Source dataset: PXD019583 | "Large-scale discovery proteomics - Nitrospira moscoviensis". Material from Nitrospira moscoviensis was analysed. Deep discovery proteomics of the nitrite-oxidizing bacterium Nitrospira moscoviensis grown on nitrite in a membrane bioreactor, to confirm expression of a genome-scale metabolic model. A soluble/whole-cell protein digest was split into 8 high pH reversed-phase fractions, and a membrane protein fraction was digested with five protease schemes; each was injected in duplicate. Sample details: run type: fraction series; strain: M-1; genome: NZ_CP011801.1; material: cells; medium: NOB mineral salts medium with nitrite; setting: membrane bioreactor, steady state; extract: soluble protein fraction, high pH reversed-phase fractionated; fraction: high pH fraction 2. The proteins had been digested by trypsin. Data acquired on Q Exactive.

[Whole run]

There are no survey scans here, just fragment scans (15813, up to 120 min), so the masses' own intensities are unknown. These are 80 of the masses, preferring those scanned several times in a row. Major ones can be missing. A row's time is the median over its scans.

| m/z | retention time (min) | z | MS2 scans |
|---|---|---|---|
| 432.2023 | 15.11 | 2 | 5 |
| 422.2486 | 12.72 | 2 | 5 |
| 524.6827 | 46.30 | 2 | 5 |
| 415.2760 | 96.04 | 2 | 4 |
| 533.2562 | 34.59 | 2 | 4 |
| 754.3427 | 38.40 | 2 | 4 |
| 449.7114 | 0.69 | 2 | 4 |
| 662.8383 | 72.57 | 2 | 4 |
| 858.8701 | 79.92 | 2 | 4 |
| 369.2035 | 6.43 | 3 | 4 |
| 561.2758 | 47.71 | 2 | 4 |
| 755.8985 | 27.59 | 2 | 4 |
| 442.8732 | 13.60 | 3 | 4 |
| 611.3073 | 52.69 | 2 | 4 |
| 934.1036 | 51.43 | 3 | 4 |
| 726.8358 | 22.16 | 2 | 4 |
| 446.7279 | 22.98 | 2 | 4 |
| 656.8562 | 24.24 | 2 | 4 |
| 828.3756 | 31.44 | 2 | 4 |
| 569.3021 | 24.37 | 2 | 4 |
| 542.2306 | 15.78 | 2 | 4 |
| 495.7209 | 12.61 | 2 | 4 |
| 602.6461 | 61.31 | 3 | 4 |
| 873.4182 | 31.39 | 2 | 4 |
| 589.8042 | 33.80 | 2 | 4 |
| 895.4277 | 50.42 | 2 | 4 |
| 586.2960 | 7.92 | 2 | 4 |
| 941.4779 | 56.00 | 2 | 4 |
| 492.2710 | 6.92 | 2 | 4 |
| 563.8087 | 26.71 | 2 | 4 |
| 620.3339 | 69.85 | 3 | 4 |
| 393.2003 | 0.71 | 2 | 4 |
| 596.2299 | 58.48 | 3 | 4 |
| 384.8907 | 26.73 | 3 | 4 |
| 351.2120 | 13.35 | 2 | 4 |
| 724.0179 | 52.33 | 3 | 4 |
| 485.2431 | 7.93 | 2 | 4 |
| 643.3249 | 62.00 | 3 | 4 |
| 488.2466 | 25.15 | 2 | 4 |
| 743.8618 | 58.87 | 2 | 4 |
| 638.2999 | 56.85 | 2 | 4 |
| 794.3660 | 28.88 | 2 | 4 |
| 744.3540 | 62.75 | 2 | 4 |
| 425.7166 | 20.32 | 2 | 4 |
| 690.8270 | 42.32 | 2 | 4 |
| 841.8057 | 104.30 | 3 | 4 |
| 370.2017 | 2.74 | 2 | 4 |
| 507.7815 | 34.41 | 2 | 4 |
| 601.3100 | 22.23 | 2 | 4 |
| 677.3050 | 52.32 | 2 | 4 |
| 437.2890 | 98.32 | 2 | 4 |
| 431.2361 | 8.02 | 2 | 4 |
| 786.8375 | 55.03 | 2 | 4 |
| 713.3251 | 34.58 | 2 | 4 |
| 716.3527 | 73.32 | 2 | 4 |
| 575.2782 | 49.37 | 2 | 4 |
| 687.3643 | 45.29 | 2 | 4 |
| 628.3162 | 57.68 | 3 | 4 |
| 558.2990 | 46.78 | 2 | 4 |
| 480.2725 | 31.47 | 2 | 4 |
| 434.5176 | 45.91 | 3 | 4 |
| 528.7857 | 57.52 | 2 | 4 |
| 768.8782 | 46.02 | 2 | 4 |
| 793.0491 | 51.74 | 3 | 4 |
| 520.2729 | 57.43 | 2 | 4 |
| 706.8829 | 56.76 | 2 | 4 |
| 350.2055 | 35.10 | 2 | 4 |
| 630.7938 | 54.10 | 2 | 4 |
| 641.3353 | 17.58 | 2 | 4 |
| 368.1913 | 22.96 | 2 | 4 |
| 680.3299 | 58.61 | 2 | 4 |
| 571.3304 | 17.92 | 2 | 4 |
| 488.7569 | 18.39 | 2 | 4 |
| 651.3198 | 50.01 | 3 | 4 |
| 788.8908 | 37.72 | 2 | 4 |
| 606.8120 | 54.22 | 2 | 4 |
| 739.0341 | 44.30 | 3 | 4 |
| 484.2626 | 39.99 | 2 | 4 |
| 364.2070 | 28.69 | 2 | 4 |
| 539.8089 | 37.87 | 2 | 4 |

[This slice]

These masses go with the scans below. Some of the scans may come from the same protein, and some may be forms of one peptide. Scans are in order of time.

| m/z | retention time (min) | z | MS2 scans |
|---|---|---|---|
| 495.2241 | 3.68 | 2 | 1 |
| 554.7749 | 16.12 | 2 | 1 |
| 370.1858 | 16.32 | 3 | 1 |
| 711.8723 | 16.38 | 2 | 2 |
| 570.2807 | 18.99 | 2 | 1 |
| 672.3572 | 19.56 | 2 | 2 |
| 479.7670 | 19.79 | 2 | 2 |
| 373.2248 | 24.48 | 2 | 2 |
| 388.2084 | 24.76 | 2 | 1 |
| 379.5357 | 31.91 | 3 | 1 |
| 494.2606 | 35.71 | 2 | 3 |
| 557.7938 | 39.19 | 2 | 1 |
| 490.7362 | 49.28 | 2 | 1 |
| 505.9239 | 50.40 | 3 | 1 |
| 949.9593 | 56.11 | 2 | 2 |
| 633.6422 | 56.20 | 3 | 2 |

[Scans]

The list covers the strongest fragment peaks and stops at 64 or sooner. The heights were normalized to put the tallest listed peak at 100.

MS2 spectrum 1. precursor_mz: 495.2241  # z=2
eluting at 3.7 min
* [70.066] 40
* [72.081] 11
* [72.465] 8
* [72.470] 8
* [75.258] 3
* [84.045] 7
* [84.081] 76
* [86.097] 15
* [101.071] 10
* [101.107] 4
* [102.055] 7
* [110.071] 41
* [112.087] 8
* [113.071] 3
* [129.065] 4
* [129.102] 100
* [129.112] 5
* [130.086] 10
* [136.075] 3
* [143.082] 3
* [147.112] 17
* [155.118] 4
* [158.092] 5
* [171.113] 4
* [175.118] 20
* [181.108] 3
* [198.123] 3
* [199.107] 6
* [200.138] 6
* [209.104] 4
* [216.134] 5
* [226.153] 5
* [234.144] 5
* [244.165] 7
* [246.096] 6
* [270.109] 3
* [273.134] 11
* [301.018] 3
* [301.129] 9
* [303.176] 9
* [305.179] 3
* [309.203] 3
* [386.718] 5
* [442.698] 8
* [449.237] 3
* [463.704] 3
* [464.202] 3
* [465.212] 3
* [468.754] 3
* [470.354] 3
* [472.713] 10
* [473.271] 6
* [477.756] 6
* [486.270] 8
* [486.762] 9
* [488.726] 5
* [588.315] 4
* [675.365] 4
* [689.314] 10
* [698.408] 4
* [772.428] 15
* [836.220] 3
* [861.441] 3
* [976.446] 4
Putative peptide: no confident match

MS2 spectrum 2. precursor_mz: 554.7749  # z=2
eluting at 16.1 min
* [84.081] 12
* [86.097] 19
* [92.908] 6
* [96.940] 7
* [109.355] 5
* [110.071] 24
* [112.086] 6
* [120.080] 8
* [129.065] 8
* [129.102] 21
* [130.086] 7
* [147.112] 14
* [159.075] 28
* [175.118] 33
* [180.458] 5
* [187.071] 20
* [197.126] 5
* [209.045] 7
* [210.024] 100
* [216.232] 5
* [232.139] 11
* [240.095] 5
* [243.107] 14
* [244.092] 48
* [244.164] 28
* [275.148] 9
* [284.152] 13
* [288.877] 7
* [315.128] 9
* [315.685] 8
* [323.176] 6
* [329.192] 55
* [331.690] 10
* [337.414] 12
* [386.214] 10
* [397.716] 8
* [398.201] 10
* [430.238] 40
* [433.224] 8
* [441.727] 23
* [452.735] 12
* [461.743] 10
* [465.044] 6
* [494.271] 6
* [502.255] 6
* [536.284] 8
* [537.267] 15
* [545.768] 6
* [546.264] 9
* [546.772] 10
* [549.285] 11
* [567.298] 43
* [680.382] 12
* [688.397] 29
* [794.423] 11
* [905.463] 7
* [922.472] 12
Putative peptide: DAGANLHTPGR, 0.99
From: Bifunctional chorismate mutase/prephenate dehydratase (pheA, A0A0K2G777)
Peak labels:
y1	175.118
y2	232.139
y3	329.192
y4	430.238
y5	567.298
y5^2	284.152
y6	680.382
y7	794.423
y7^2	397.716
y9	922.472
y9^2	461.743
b2	187.071
b3	244.092
b4	315.128
y5-H2O	549.285
y5-H2O^2	275.148
y6-H2O^2	331.690
y9-H2O^2	452.735
a2	159.075
precursor-H2O^2	545.768
precursor-NH3^2	546.264
int. AG	129.065
int. GAN	243.107
L/I immonium	86.097
H immonium	110.071
R-NH3 immonium	112.086

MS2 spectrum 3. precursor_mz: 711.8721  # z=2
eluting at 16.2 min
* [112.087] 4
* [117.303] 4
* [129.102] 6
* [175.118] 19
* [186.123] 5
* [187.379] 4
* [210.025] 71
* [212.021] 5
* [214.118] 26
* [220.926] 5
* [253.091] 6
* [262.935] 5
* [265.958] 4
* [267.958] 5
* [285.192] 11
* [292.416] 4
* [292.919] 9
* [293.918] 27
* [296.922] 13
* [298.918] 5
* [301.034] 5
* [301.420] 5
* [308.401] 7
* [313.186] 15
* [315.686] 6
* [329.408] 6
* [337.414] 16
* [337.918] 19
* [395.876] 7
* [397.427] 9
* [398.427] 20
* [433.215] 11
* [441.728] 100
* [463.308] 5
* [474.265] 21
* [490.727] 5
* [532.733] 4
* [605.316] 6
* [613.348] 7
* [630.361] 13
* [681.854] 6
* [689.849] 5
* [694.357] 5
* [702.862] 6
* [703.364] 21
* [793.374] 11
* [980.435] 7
Putative peptide: GGVVIDHDRPTTR, 0.99
From: D-beta-D-heptose 7-phosphate kinase, domain I of bifunctional protein HldE (rfaEa, A0A0K2GFG7)
Peak labels:
y1	175.118
y4	474.265
y5	630.361
y7^2	441.728
y10^2	605.316
b3	214.118
b4	313.186
b8	793.374
y5-NH3	613.348
y7-NH3^2	433.215
y8-NH3	980.435
y8-NH3^2	490.727
a3	186.123
a4	285.192
precursor-H2O^2	702.862
precursor-NH3^2	703.364
int. DH	253.091
R-NH3 immonium	112.087

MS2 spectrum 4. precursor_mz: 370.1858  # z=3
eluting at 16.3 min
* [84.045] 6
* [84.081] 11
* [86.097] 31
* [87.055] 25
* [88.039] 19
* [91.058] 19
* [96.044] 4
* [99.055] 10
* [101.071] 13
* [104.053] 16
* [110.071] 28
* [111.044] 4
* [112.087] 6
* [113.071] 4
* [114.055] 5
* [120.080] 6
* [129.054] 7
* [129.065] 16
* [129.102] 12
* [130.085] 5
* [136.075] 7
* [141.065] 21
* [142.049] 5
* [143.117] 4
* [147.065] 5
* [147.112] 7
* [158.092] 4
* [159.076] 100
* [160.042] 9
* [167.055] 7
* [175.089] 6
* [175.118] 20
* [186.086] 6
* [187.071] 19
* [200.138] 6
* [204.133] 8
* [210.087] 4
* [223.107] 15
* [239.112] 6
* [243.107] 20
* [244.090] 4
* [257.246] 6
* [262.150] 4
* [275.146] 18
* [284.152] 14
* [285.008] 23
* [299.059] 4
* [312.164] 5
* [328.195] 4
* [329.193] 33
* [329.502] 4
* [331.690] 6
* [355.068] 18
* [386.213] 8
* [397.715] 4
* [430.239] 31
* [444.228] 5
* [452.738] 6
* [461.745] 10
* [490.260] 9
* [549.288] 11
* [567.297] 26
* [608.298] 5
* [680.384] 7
Same neutral mass as scan 2, in a different charge state and at about the same time. The peaks in common include that scan's y1, y3, y4, y5, y5^2, y6, y7^2 and y9^2.
Putative peptide: DAGANLHTPGR, 0.99
From: Bifunctional chorismate mutase/prephenate dehydratase (pheA, A0A0K2G777)
Peak labels:
y1	175.118
y3	329.193
y4	430.239
y5	567.297
y5^2	284.152
y6	680.384
y7^2	397.715
y9^2	461.745
b2	187.071
b3	244.090
y1-NH3	158.092
y3-NH3	312.164
y5-H2O	549.288
y5-H2O^2	275.146
y6-H2O^2	331.690
y9-H2O^2	452.738
a1	88.039
a2	159.076
int. AG-CO	101.071
int. AG	129.065
int. AN	186.086
int. HT	239.112
int. GAN	243.107
L/I immonium	86.097
N immonium	87.055
H immonium	110.071
R-NH3 immonium	112.087

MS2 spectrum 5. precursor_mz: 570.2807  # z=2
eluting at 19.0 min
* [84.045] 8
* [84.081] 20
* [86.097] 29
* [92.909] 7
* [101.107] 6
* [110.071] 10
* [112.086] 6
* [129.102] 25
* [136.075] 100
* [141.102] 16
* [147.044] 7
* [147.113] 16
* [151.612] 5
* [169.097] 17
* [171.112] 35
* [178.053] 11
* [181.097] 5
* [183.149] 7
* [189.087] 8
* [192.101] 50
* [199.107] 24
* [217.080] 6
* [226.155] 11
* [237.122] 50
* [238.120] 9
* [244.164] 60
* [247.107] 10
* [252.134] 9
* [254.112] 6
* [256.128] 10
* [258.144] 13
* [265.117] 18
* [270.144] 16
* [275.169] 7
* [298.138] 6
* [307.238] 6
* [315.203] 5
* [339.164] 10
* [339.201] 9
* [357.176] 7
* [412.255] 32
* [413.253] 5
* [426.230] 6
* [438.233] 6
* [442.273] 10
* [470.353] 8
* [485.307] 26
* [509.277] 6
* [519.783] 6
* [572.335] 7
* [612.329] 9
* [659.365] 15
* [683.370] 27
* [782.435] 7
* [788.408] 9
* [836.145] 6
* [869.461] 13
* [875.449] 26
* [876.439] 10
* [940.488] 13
Putative peptide: YTSESSPIQK, 0.99
From: Protein argonaute (NITMOv2_3729, A0A0K2GGQ5)
Peak labels:
y1	147.113
y2	275.169
y4	485.307
y5	572.335
y6	659.365
y7	788.408
y8	875.449
y8^2	438.233
b2	265.117
y1-H2O	129.102
y2-NH3	258.144
b2-H2O	247.107
a2	237.122
int. PIQ	339.201
int. SPIQ	426.230
E-H2O immonium	84.045
K-NH3 immonium	84.081
L/I immonium	86.097
K immonium	101.107
Y immonium	136.075
Likely co-fragmented peptide: TPASVAAEPAPK/2 at m/z 569.81, with b2 199.107, y2 244.164, b3 270.144, y3 315.203, b4 357.176, y4 412.255, y6 612.329, y7 683.370, y8 782.435

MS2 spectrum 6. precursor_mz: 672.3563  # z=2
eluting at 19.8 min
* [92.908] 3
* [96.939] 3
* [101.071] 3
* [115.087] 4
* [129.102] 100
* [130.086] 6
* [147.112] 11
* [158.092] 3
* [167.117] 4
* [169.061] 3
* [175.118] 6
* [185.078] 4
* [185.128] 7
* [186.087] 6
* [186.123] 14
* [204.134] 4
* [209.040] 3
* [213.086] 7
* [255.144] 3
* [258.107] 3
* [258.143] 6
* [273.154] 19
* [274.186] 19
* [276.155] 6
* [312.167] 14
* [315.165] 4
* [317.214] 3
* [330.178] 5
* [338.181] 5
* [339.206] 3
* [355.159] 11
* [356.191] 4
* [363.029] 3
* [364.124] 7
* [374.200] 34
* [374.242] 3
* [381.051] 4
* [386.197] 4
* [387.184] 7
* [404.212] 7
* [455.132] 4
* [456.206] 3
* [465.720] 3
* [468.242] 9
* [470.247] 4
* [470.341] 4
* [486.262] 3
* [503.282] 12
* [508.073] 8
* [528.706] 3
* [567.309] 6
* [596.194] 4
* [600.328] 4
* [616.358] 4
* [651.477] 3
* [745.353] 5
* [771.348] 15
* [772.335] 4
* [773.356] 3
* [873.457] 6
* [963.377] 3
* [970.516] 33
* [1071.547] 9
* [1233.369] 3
Putative peptide: SGKTPEQIVQEK, 0.99
From: Aspartyl/glutamyl-tRNA(Asn/Gln) amidotransferase subunit B (gatB, A0A0K2GFU3)
Peak labels:
y1	147.112
y2	276.155
y3	404.212
y4	503.282
y5	616.358
y7	873.457
y8	970.516
y9	1071.547
y10^2	600.328
b3	273.154
b4	374.200
y1-H2O	129.102
y1-NH3	130.086
y2-H2O	258.143
y3-H2O	386.197
y3-NH3	387.184
y4-NH3	486.262
b3-H2O	255.144
b4-H2O	356.191
int. PEQ	355.159
int. TPEQ	456.206
int. PEQI	468.242
int. PEQIV	567.309
Q immonium	101.071

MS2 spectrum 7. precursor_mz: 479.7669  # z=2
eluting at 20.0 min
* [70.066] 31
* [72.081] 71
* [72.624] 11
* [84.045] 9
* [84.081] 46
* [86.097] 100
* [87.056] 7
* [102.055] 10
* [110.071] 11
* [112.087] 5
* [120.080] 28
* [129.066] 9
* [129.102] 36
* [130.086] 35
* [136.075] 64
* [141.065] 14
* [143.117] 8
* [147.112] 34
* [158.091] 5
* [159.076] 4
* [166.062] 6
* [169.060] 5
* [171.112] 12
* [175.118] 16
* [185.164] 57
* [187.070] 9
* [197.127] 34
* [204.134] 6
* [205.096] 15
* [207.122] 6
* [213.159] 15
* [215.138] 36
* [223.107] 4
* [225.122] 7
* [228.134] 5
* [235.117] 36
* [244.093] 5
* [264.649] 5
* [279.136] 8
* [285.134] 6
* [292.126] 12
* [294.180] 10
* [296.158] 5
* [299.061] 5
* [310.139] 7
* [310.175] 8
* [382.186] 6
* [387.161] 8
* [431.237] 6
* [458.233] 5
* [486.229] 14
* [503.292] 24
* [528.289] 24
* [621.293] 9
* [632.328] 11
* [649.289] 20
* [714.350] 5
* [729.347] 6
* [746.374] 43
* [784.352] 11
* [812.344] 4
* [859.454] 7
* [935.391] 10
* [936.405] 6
Putative peptide: VLNEGGTIR, 0.99
From: Aspartyl/glutamyl-tRNA(Asn/Gln) amidotransferase subunit B (gatB, A0A0K2GFU3)
Peak labels:
y1	175.118
y5	503.292
y6	632.328
y7	746.374
y8	859.454
b2	213.159
y1-NH3	158.091
y7-NH3	729.347
b3-NH3	310.175
a2	185.164
int. EGG	244.093
V immonium	72.081
E-H2O immonium	84.045
L/I immonium	86.097
N immonium	87.056
E immonium	102.055
R-NH3 immonium	112.087

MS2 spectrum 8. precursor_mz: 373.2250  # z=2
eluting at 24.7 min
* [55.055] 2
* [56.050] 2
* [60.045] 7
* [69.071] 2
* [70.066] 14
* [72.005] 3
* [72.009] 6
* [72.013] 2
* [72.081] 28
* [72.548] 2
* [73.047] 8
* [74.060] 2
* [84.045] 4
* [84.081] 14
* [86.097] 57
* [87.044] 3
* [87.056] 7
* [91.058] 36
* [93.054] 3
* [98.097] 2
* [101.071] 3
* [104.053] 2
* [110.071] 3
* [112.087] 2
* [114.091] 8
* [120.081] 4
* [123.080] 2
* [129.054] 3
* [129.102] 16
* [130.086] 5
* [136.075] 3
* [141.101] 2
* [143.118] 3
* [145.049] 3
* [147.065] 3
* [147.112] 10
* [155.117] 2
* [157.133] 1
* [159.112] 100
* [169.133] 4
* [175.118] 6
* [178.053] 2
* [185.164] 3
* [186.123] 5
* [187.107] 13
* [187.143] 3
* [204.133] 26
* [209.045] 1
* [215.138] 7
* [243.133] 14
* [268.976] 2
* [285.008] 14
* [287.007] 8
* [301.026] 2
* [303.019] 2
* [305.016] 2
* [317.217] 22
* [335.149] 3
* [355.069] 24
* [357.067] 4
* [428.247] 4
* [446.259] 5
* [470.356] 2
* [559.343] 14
Putative peptide: SVIEIGK, 0.99
From: Bifunctional chorismate mutase/prephenate dehydratase (pheA, A0A0K2G777)
Peak labels:
y1	147.112
y2	204.133
y3	317.217
y4	446.259
y5	559.343
b2	187.107
y1-H2O	129.102
y1-NH3	130.086
y2-H2O	186.123
y4-H2O	428.247
a1	60.045
a2	159.112
int. IE-CO	215.138
int. IE	243.133
V immonium	72.081
E-H2O immonium	84.045
K-NH3 immonium	84.081
L/I immonium	86.097

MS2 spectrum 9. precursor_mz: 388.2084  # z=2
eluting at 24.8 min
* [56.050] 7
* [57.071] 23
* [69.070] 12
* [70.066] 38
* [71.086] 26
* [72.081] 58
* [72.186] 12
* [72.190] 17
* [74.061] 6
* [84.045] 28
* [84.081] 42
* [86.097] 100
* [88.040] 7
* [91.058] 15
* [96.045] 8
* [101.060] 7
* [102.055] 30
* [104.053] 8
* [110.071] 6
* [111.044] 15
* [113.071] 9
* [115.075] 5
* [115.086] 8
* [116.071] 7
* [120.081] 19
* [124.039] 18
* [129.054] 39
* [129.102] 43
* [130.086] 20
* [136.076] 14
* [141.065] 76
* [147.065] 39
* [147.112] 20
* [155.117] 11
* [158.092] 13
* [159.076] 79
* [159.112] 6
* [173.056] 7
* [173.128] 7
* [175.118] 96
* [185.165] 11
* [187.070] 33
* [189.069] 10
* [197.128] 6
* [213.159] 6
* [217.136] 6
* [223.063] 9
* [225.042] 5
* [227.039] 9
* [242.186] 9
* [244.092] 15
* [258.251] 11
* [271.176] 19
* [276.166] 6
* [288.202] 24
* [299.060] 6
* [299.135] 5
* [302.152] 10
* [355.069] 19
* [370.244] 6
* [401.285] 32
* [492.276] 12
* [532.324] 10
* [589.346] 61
Putative peptide: GEGMILR, 0.99
From: Protein argonaute (NITMOv2_3729, A0A0K2GGQ5)
Peak labels:
y1	175.118
y2	288.202
y3	401.285
y4	532.324
y5	589.346
b2	187.070
b3	244.092
y1-NH3	158.092
y2-NH3	271.176
a2	159.076
int. GMI	302.152
E-H2O immonium	84.045
L/I immonium	86.097
E immonium	102.055
M immonium	104.053

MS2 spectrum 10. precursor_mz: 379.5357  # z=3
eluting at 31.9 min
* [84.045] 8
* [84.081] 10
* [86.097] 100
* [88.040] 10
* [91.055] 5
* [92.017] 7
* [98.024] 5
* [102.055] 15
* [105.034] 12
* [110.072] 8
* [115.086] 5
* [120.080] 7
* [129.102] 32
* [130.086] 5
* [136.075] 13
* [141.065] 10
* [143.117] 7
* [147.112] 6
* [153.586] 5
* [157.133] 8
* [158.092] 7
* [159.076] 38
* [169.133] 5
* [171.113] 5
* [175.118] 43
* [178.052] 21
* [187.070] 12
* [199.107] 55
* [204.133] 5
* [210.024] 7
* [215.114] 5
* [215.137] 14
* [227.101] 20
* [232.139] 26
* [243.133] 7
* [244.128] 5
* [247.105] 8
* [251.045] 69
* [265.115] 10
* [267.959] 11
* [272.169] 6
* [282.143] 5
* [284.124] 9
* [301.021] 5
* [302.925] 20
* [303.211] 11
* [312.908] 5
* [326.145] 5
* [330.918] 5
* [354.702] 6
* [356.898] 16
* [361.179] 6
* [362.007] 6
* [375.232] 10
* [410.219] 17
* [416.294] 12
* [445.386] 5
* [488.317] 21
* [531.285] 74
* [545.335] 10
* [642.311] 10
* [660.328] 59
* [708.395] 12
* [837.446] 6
Putative peptide: DAIEYEIKR, 0.99
From: Aspartyl/glutamyl-tRNA(Asn/Gln) amidotransferase subunit B (gatB, A0A0K2GFU3)
Peak labels:
y1	175.118
y2	303.211
y3	416.294
y4	545.335
y5	708.395
y5^2	354.702
y6	837.446
b2	187.070
y1-NH3	158.092
y6-H2O^2	410.219
b3-H2O	282.143
a1	88.040
a2	159.076
E-H2O immonium	84.045
K-NH3 immonium	84.081
L/I immonium	86.097
E immonium	102.055
Y immonium	136.075

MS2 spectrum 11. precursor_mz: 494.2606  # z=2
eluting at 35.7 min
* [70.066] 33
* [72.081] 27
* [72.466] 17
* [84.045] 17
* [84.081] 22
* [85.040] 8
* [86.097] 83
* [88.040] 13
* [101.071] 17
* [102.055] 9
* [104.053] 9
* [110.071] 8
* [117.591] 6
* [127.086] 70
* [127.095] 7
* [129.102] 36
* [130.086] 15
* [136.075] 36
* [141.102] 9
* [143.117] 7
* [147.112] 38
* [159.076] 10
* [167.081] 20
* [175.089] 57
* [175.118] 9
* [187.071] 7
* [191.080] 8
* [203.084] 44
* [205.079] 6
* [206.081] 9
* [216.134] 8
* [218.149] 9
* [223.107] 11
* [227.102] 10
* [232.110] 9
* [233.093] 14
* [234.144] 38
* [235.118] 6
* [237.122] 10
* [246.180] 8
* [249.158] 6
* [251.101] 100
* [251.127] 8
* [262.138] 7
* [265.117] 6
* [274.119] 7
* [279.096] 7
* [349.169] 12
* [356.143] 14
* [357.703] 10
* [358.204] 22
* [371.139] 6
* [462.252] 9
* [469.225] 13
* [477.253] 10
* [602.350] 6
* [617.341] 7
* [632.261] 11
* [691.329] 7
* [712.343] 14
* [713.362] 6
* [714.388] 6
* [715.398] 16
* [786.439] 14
Putative peptide: AMAPEELVK, 0.95
From: Response regulator, LuxR family (NITMOv2_3972, A0A0K2GHE4)
Peak labels:
y1	147.112
y2	246.180
y5	617.341
y6^2	357.703
b2	203.084
b3	274.119
y1-H2O	129.102
y1-NH3	130.086
a2	175.089
int. PEE	356.143
int. PEEL	469.225
P immonium	70.066
V immonium	72.081
E-H2O immonium	84.045
K-NH3 immonium	84.081
L/I immonium	86.097
E immonium	102.055
M immonium	104.053

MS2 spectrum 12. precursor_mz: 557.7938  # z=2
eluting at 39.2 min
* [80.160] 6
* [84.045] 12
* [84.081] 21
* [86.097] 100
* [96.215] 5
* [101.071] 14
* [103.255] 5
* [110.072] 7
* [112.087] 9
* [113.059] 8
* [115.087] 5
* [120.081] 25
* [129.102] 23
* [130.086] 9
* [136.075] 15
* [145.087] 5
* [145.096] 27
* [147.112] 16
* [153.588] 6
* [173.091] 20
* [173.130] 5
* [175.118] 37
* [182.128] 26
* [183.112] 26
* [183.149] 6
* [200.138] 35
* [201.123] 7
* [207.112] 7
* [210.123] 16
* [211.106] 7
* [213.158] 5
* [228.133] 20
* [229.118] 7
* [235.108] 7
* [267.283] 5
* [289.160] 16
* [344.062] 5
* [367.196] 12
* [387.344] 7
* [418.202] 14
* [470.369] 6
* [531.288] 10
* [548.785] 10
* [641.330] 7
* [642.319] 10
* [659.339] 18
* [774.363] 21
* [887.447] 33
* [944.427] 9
Putative peptide: QVLDQLENR, 0.99
From: IrrE N-terminal-like domain-containing protein (NITMOv2_2936, A0A0K2GEG0)
Peak labels:
y1	175.118
y2	289.160
y3	418.202
y4	531.288
y5	659.339
y6	774.363
y7	887.447
b2	228.133
y5-H2O	641.330
y5-NH3	642.319
b2-H2O	210.123
b2-NH3	211.106
a1	101.071
a2	200.138
precursor-H2O^2	548.785
int. LD-CO	201.123
int. VL	213.158
int. LD	229.118
E-H2O immonium	84.045
L/I immonium	86.097
R-NH3 immonium	112.087

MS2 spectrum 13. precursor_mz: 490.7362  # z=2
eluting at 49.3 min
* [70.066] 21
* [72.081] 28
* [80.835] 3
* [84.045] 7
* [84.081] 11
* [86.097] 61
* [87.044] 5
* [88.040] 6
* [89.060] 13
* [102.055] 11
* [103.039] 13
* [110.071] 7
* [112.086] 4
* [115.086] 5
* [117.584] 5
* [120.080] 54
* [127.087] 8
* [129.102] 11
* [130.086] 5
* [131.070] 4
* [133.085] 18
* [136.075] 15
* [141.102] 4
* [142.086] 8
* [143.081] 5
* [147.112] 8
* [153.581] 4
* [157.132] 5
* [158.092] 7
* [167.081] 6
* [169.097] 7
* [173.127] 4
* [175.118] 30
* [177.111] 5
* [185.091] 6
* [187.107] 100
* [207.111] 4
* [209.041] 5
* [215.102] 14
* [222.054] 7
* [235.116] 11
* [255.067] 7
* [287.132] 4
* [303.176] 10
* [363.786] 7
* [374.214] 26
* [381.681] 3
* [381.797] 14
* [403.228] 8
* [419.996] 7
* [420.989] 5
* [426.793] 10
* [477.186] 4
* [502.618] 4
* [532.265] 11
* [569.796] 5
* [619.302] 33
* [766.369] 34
Putative peptide: DVFSEVER, 0.99
From: Bifunctional chorismate mutase/prephenate dehydratase (pheA, A0A0K2G777)
Peak labels:
y1	175.118
y3	403.228
y4	532.265
y5	619.302
y6	766.369
b2	215.102
y1-NH3	158.092
y2-NH3	287.132
a1	88.040
a2	187.107
V immonium	72.081
E-H2O immonium	84.045
E immonium	102.055
R-NH3 immonium	112.086
F immonium	120.080

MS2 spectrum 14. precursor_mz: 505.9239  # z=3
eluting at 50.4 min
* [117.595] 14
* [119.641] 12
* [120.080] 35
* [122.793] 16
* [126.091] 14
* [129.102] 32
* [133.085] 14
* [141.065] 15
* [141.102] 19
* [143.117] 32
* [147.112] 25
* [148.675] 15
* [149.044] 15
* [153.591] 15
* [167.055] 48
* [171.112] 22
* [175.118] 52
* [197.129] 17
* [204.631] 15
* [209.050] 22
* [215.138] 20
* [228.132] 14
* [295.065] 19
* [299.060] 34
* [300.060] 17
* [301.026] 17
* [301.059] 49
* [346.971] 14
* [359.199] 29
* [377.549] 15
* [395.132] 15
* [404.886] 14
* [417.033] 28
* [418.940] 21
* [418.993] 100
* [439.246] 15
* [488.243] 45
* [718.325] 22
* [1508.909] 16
Putative peptide: GLQIESVATEESPR, 0.90
From: Protein argonaute (NITMOv2_3729, A0A0K2GGQ5)
Peak labels:
y1	175.118
y3	359.199
y4	488.243
y6	718.325
b2	171.112
a2	143.117

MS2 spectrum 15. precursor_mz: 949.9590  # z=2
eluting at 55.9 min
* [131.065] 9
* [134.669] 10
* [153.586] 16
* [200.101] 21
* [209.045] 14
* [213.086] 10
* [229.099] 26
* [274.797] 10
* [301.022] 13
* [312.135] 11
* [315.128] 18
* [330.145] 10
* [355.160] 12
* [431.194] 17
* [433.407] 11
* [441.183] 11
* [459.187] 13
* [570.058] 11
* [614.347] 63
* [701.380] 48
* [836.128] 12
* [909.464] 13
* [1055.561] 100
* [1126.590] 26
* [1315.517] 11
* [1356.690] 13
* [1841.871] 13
Putative peptide: AQDPMTEAPSAVSPEQLK, 0.90
From: Aspartate--tRNA(Asp/Asn) ligase (aspS, A0A0K2GA72)
Peak labels:
y5	614.347
y6	701.380
y10	1055.561
y11	1126.590
y13	1356.690
b2	200.101
b3	315.128
int. DP	213.086
int. PM	229.099
int. PMT-H2O	312.135
int. PMT	330.145
int. PEQ	355.160
int. PMTE	459.187

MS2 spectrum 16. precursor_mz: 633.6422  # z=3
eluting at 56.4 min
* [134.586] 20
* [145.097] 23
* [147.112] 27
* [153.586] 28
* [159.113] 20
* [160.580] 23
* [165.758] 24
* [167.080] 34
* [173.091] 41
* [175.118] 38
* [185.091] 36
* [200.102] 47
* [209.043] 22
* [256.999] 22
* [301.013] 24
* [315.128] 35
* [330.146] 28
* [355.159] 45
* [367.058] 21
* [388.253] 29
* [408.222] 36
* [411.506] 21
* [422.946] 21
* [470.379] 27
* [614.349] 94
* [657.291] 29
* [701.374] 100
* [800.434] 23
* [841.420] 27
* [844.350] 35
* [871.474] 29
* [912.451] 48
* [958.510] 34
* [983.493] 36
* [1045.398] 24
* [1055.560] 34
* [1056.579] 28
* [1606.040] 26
The same neutral mass as scan 15, at another charge. The peaks in common include that scan's b2, b3, y5, y6 and y10.
Putative peptide: AQDPMTEAPSAVSPEQLK, 0.99
From: Aspartate--tRNA(Asp/Asn) ligase (aspS, A0A0K2GA72)
Peak labels:
y1	147.112
y3	388.253
y5	614.349
y6	701.374
y7	800.434
y8	871.474
y9	958.510
y10	1055.560
b2	200.102
b3	315.128
b8	844.350
y16-H2O^2	841.420
int. PMT	330.146
int. PEQ	355.159

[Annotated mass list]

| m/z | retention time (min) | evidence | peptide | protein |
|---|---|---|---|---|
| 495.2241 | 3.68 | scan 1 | unassigned | - |
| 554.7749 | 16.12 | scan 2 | DAGANLHTPGR | pheA |
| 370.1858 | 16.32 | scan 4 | DAGANLHTPGR | pheA |
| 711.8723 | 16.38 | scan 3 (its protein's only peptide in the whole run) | GGVVIDHDRPTTR | rfaEa (rests on one peptide) |
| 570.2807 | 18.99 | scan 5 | YTSESSPIQK | Protein argonaute (A0A0K2GGQ5) |
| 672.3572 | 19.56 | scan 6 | SGKTPEQIVQEK | gatB |
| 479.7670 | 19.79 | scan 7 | VLNEGGTIR | gatB |
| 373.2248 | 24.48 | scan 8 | SVIEIGK | pheA |
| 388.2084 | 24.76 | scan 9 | GEGMILR | Protein argonaute (A0A0K2GGQ5) |
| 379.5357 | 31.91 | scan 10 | DAIEYEIKR | gatB |
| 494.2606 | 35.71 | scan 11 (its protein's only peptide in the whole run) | AMAPEELVK | Response regulator, LuxR family (A0A0K2GHE4) (rests on one peptide) |
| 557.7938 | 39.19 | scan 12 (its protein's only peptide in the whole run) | QVLDQLENR | IrrE N-terminal-like domain-containing protein (A0A0K2GEG0) (rests on one peptide) |
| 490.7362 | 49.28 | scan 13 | DVFSEVER | pheA |
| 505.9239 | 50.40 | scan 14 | GLQIESVATEESPR | Protein argonaute (A0A0K2GGQ5) |
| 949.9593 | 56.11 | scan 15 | AQDPMTEAPSAVSPEQLK | aspS |
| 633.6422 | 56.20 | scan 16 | AQDPMTEAPSAVSPEQLK | aspS |

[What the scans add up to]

- Scans 2, 4, 8 and 13: 3 peptides of Bifunctional chorismate mutase/prephenate dehydratase (pheA, A0A0K2G777). These scans cover residues 29-35, 41-51 and 124-131 of its 358 residues.
- Scans 5, 9 and 14: 3 peptides of Protein argonaute (NITMOv2_3729, A0A0K2GGQ5). These scans cover residues 282-288, 413-426 and 465-474 of its 480 residues.
- Scans 6, 7 and 10: 3 peptides of Aspartyl/glutamyl-tRNA(Asn/Gln) amidotransferase subunit B (gatB, A0A0K2GFU3). These scans cover residues 224-232, 236-244 and 398-409 of its 476 residues.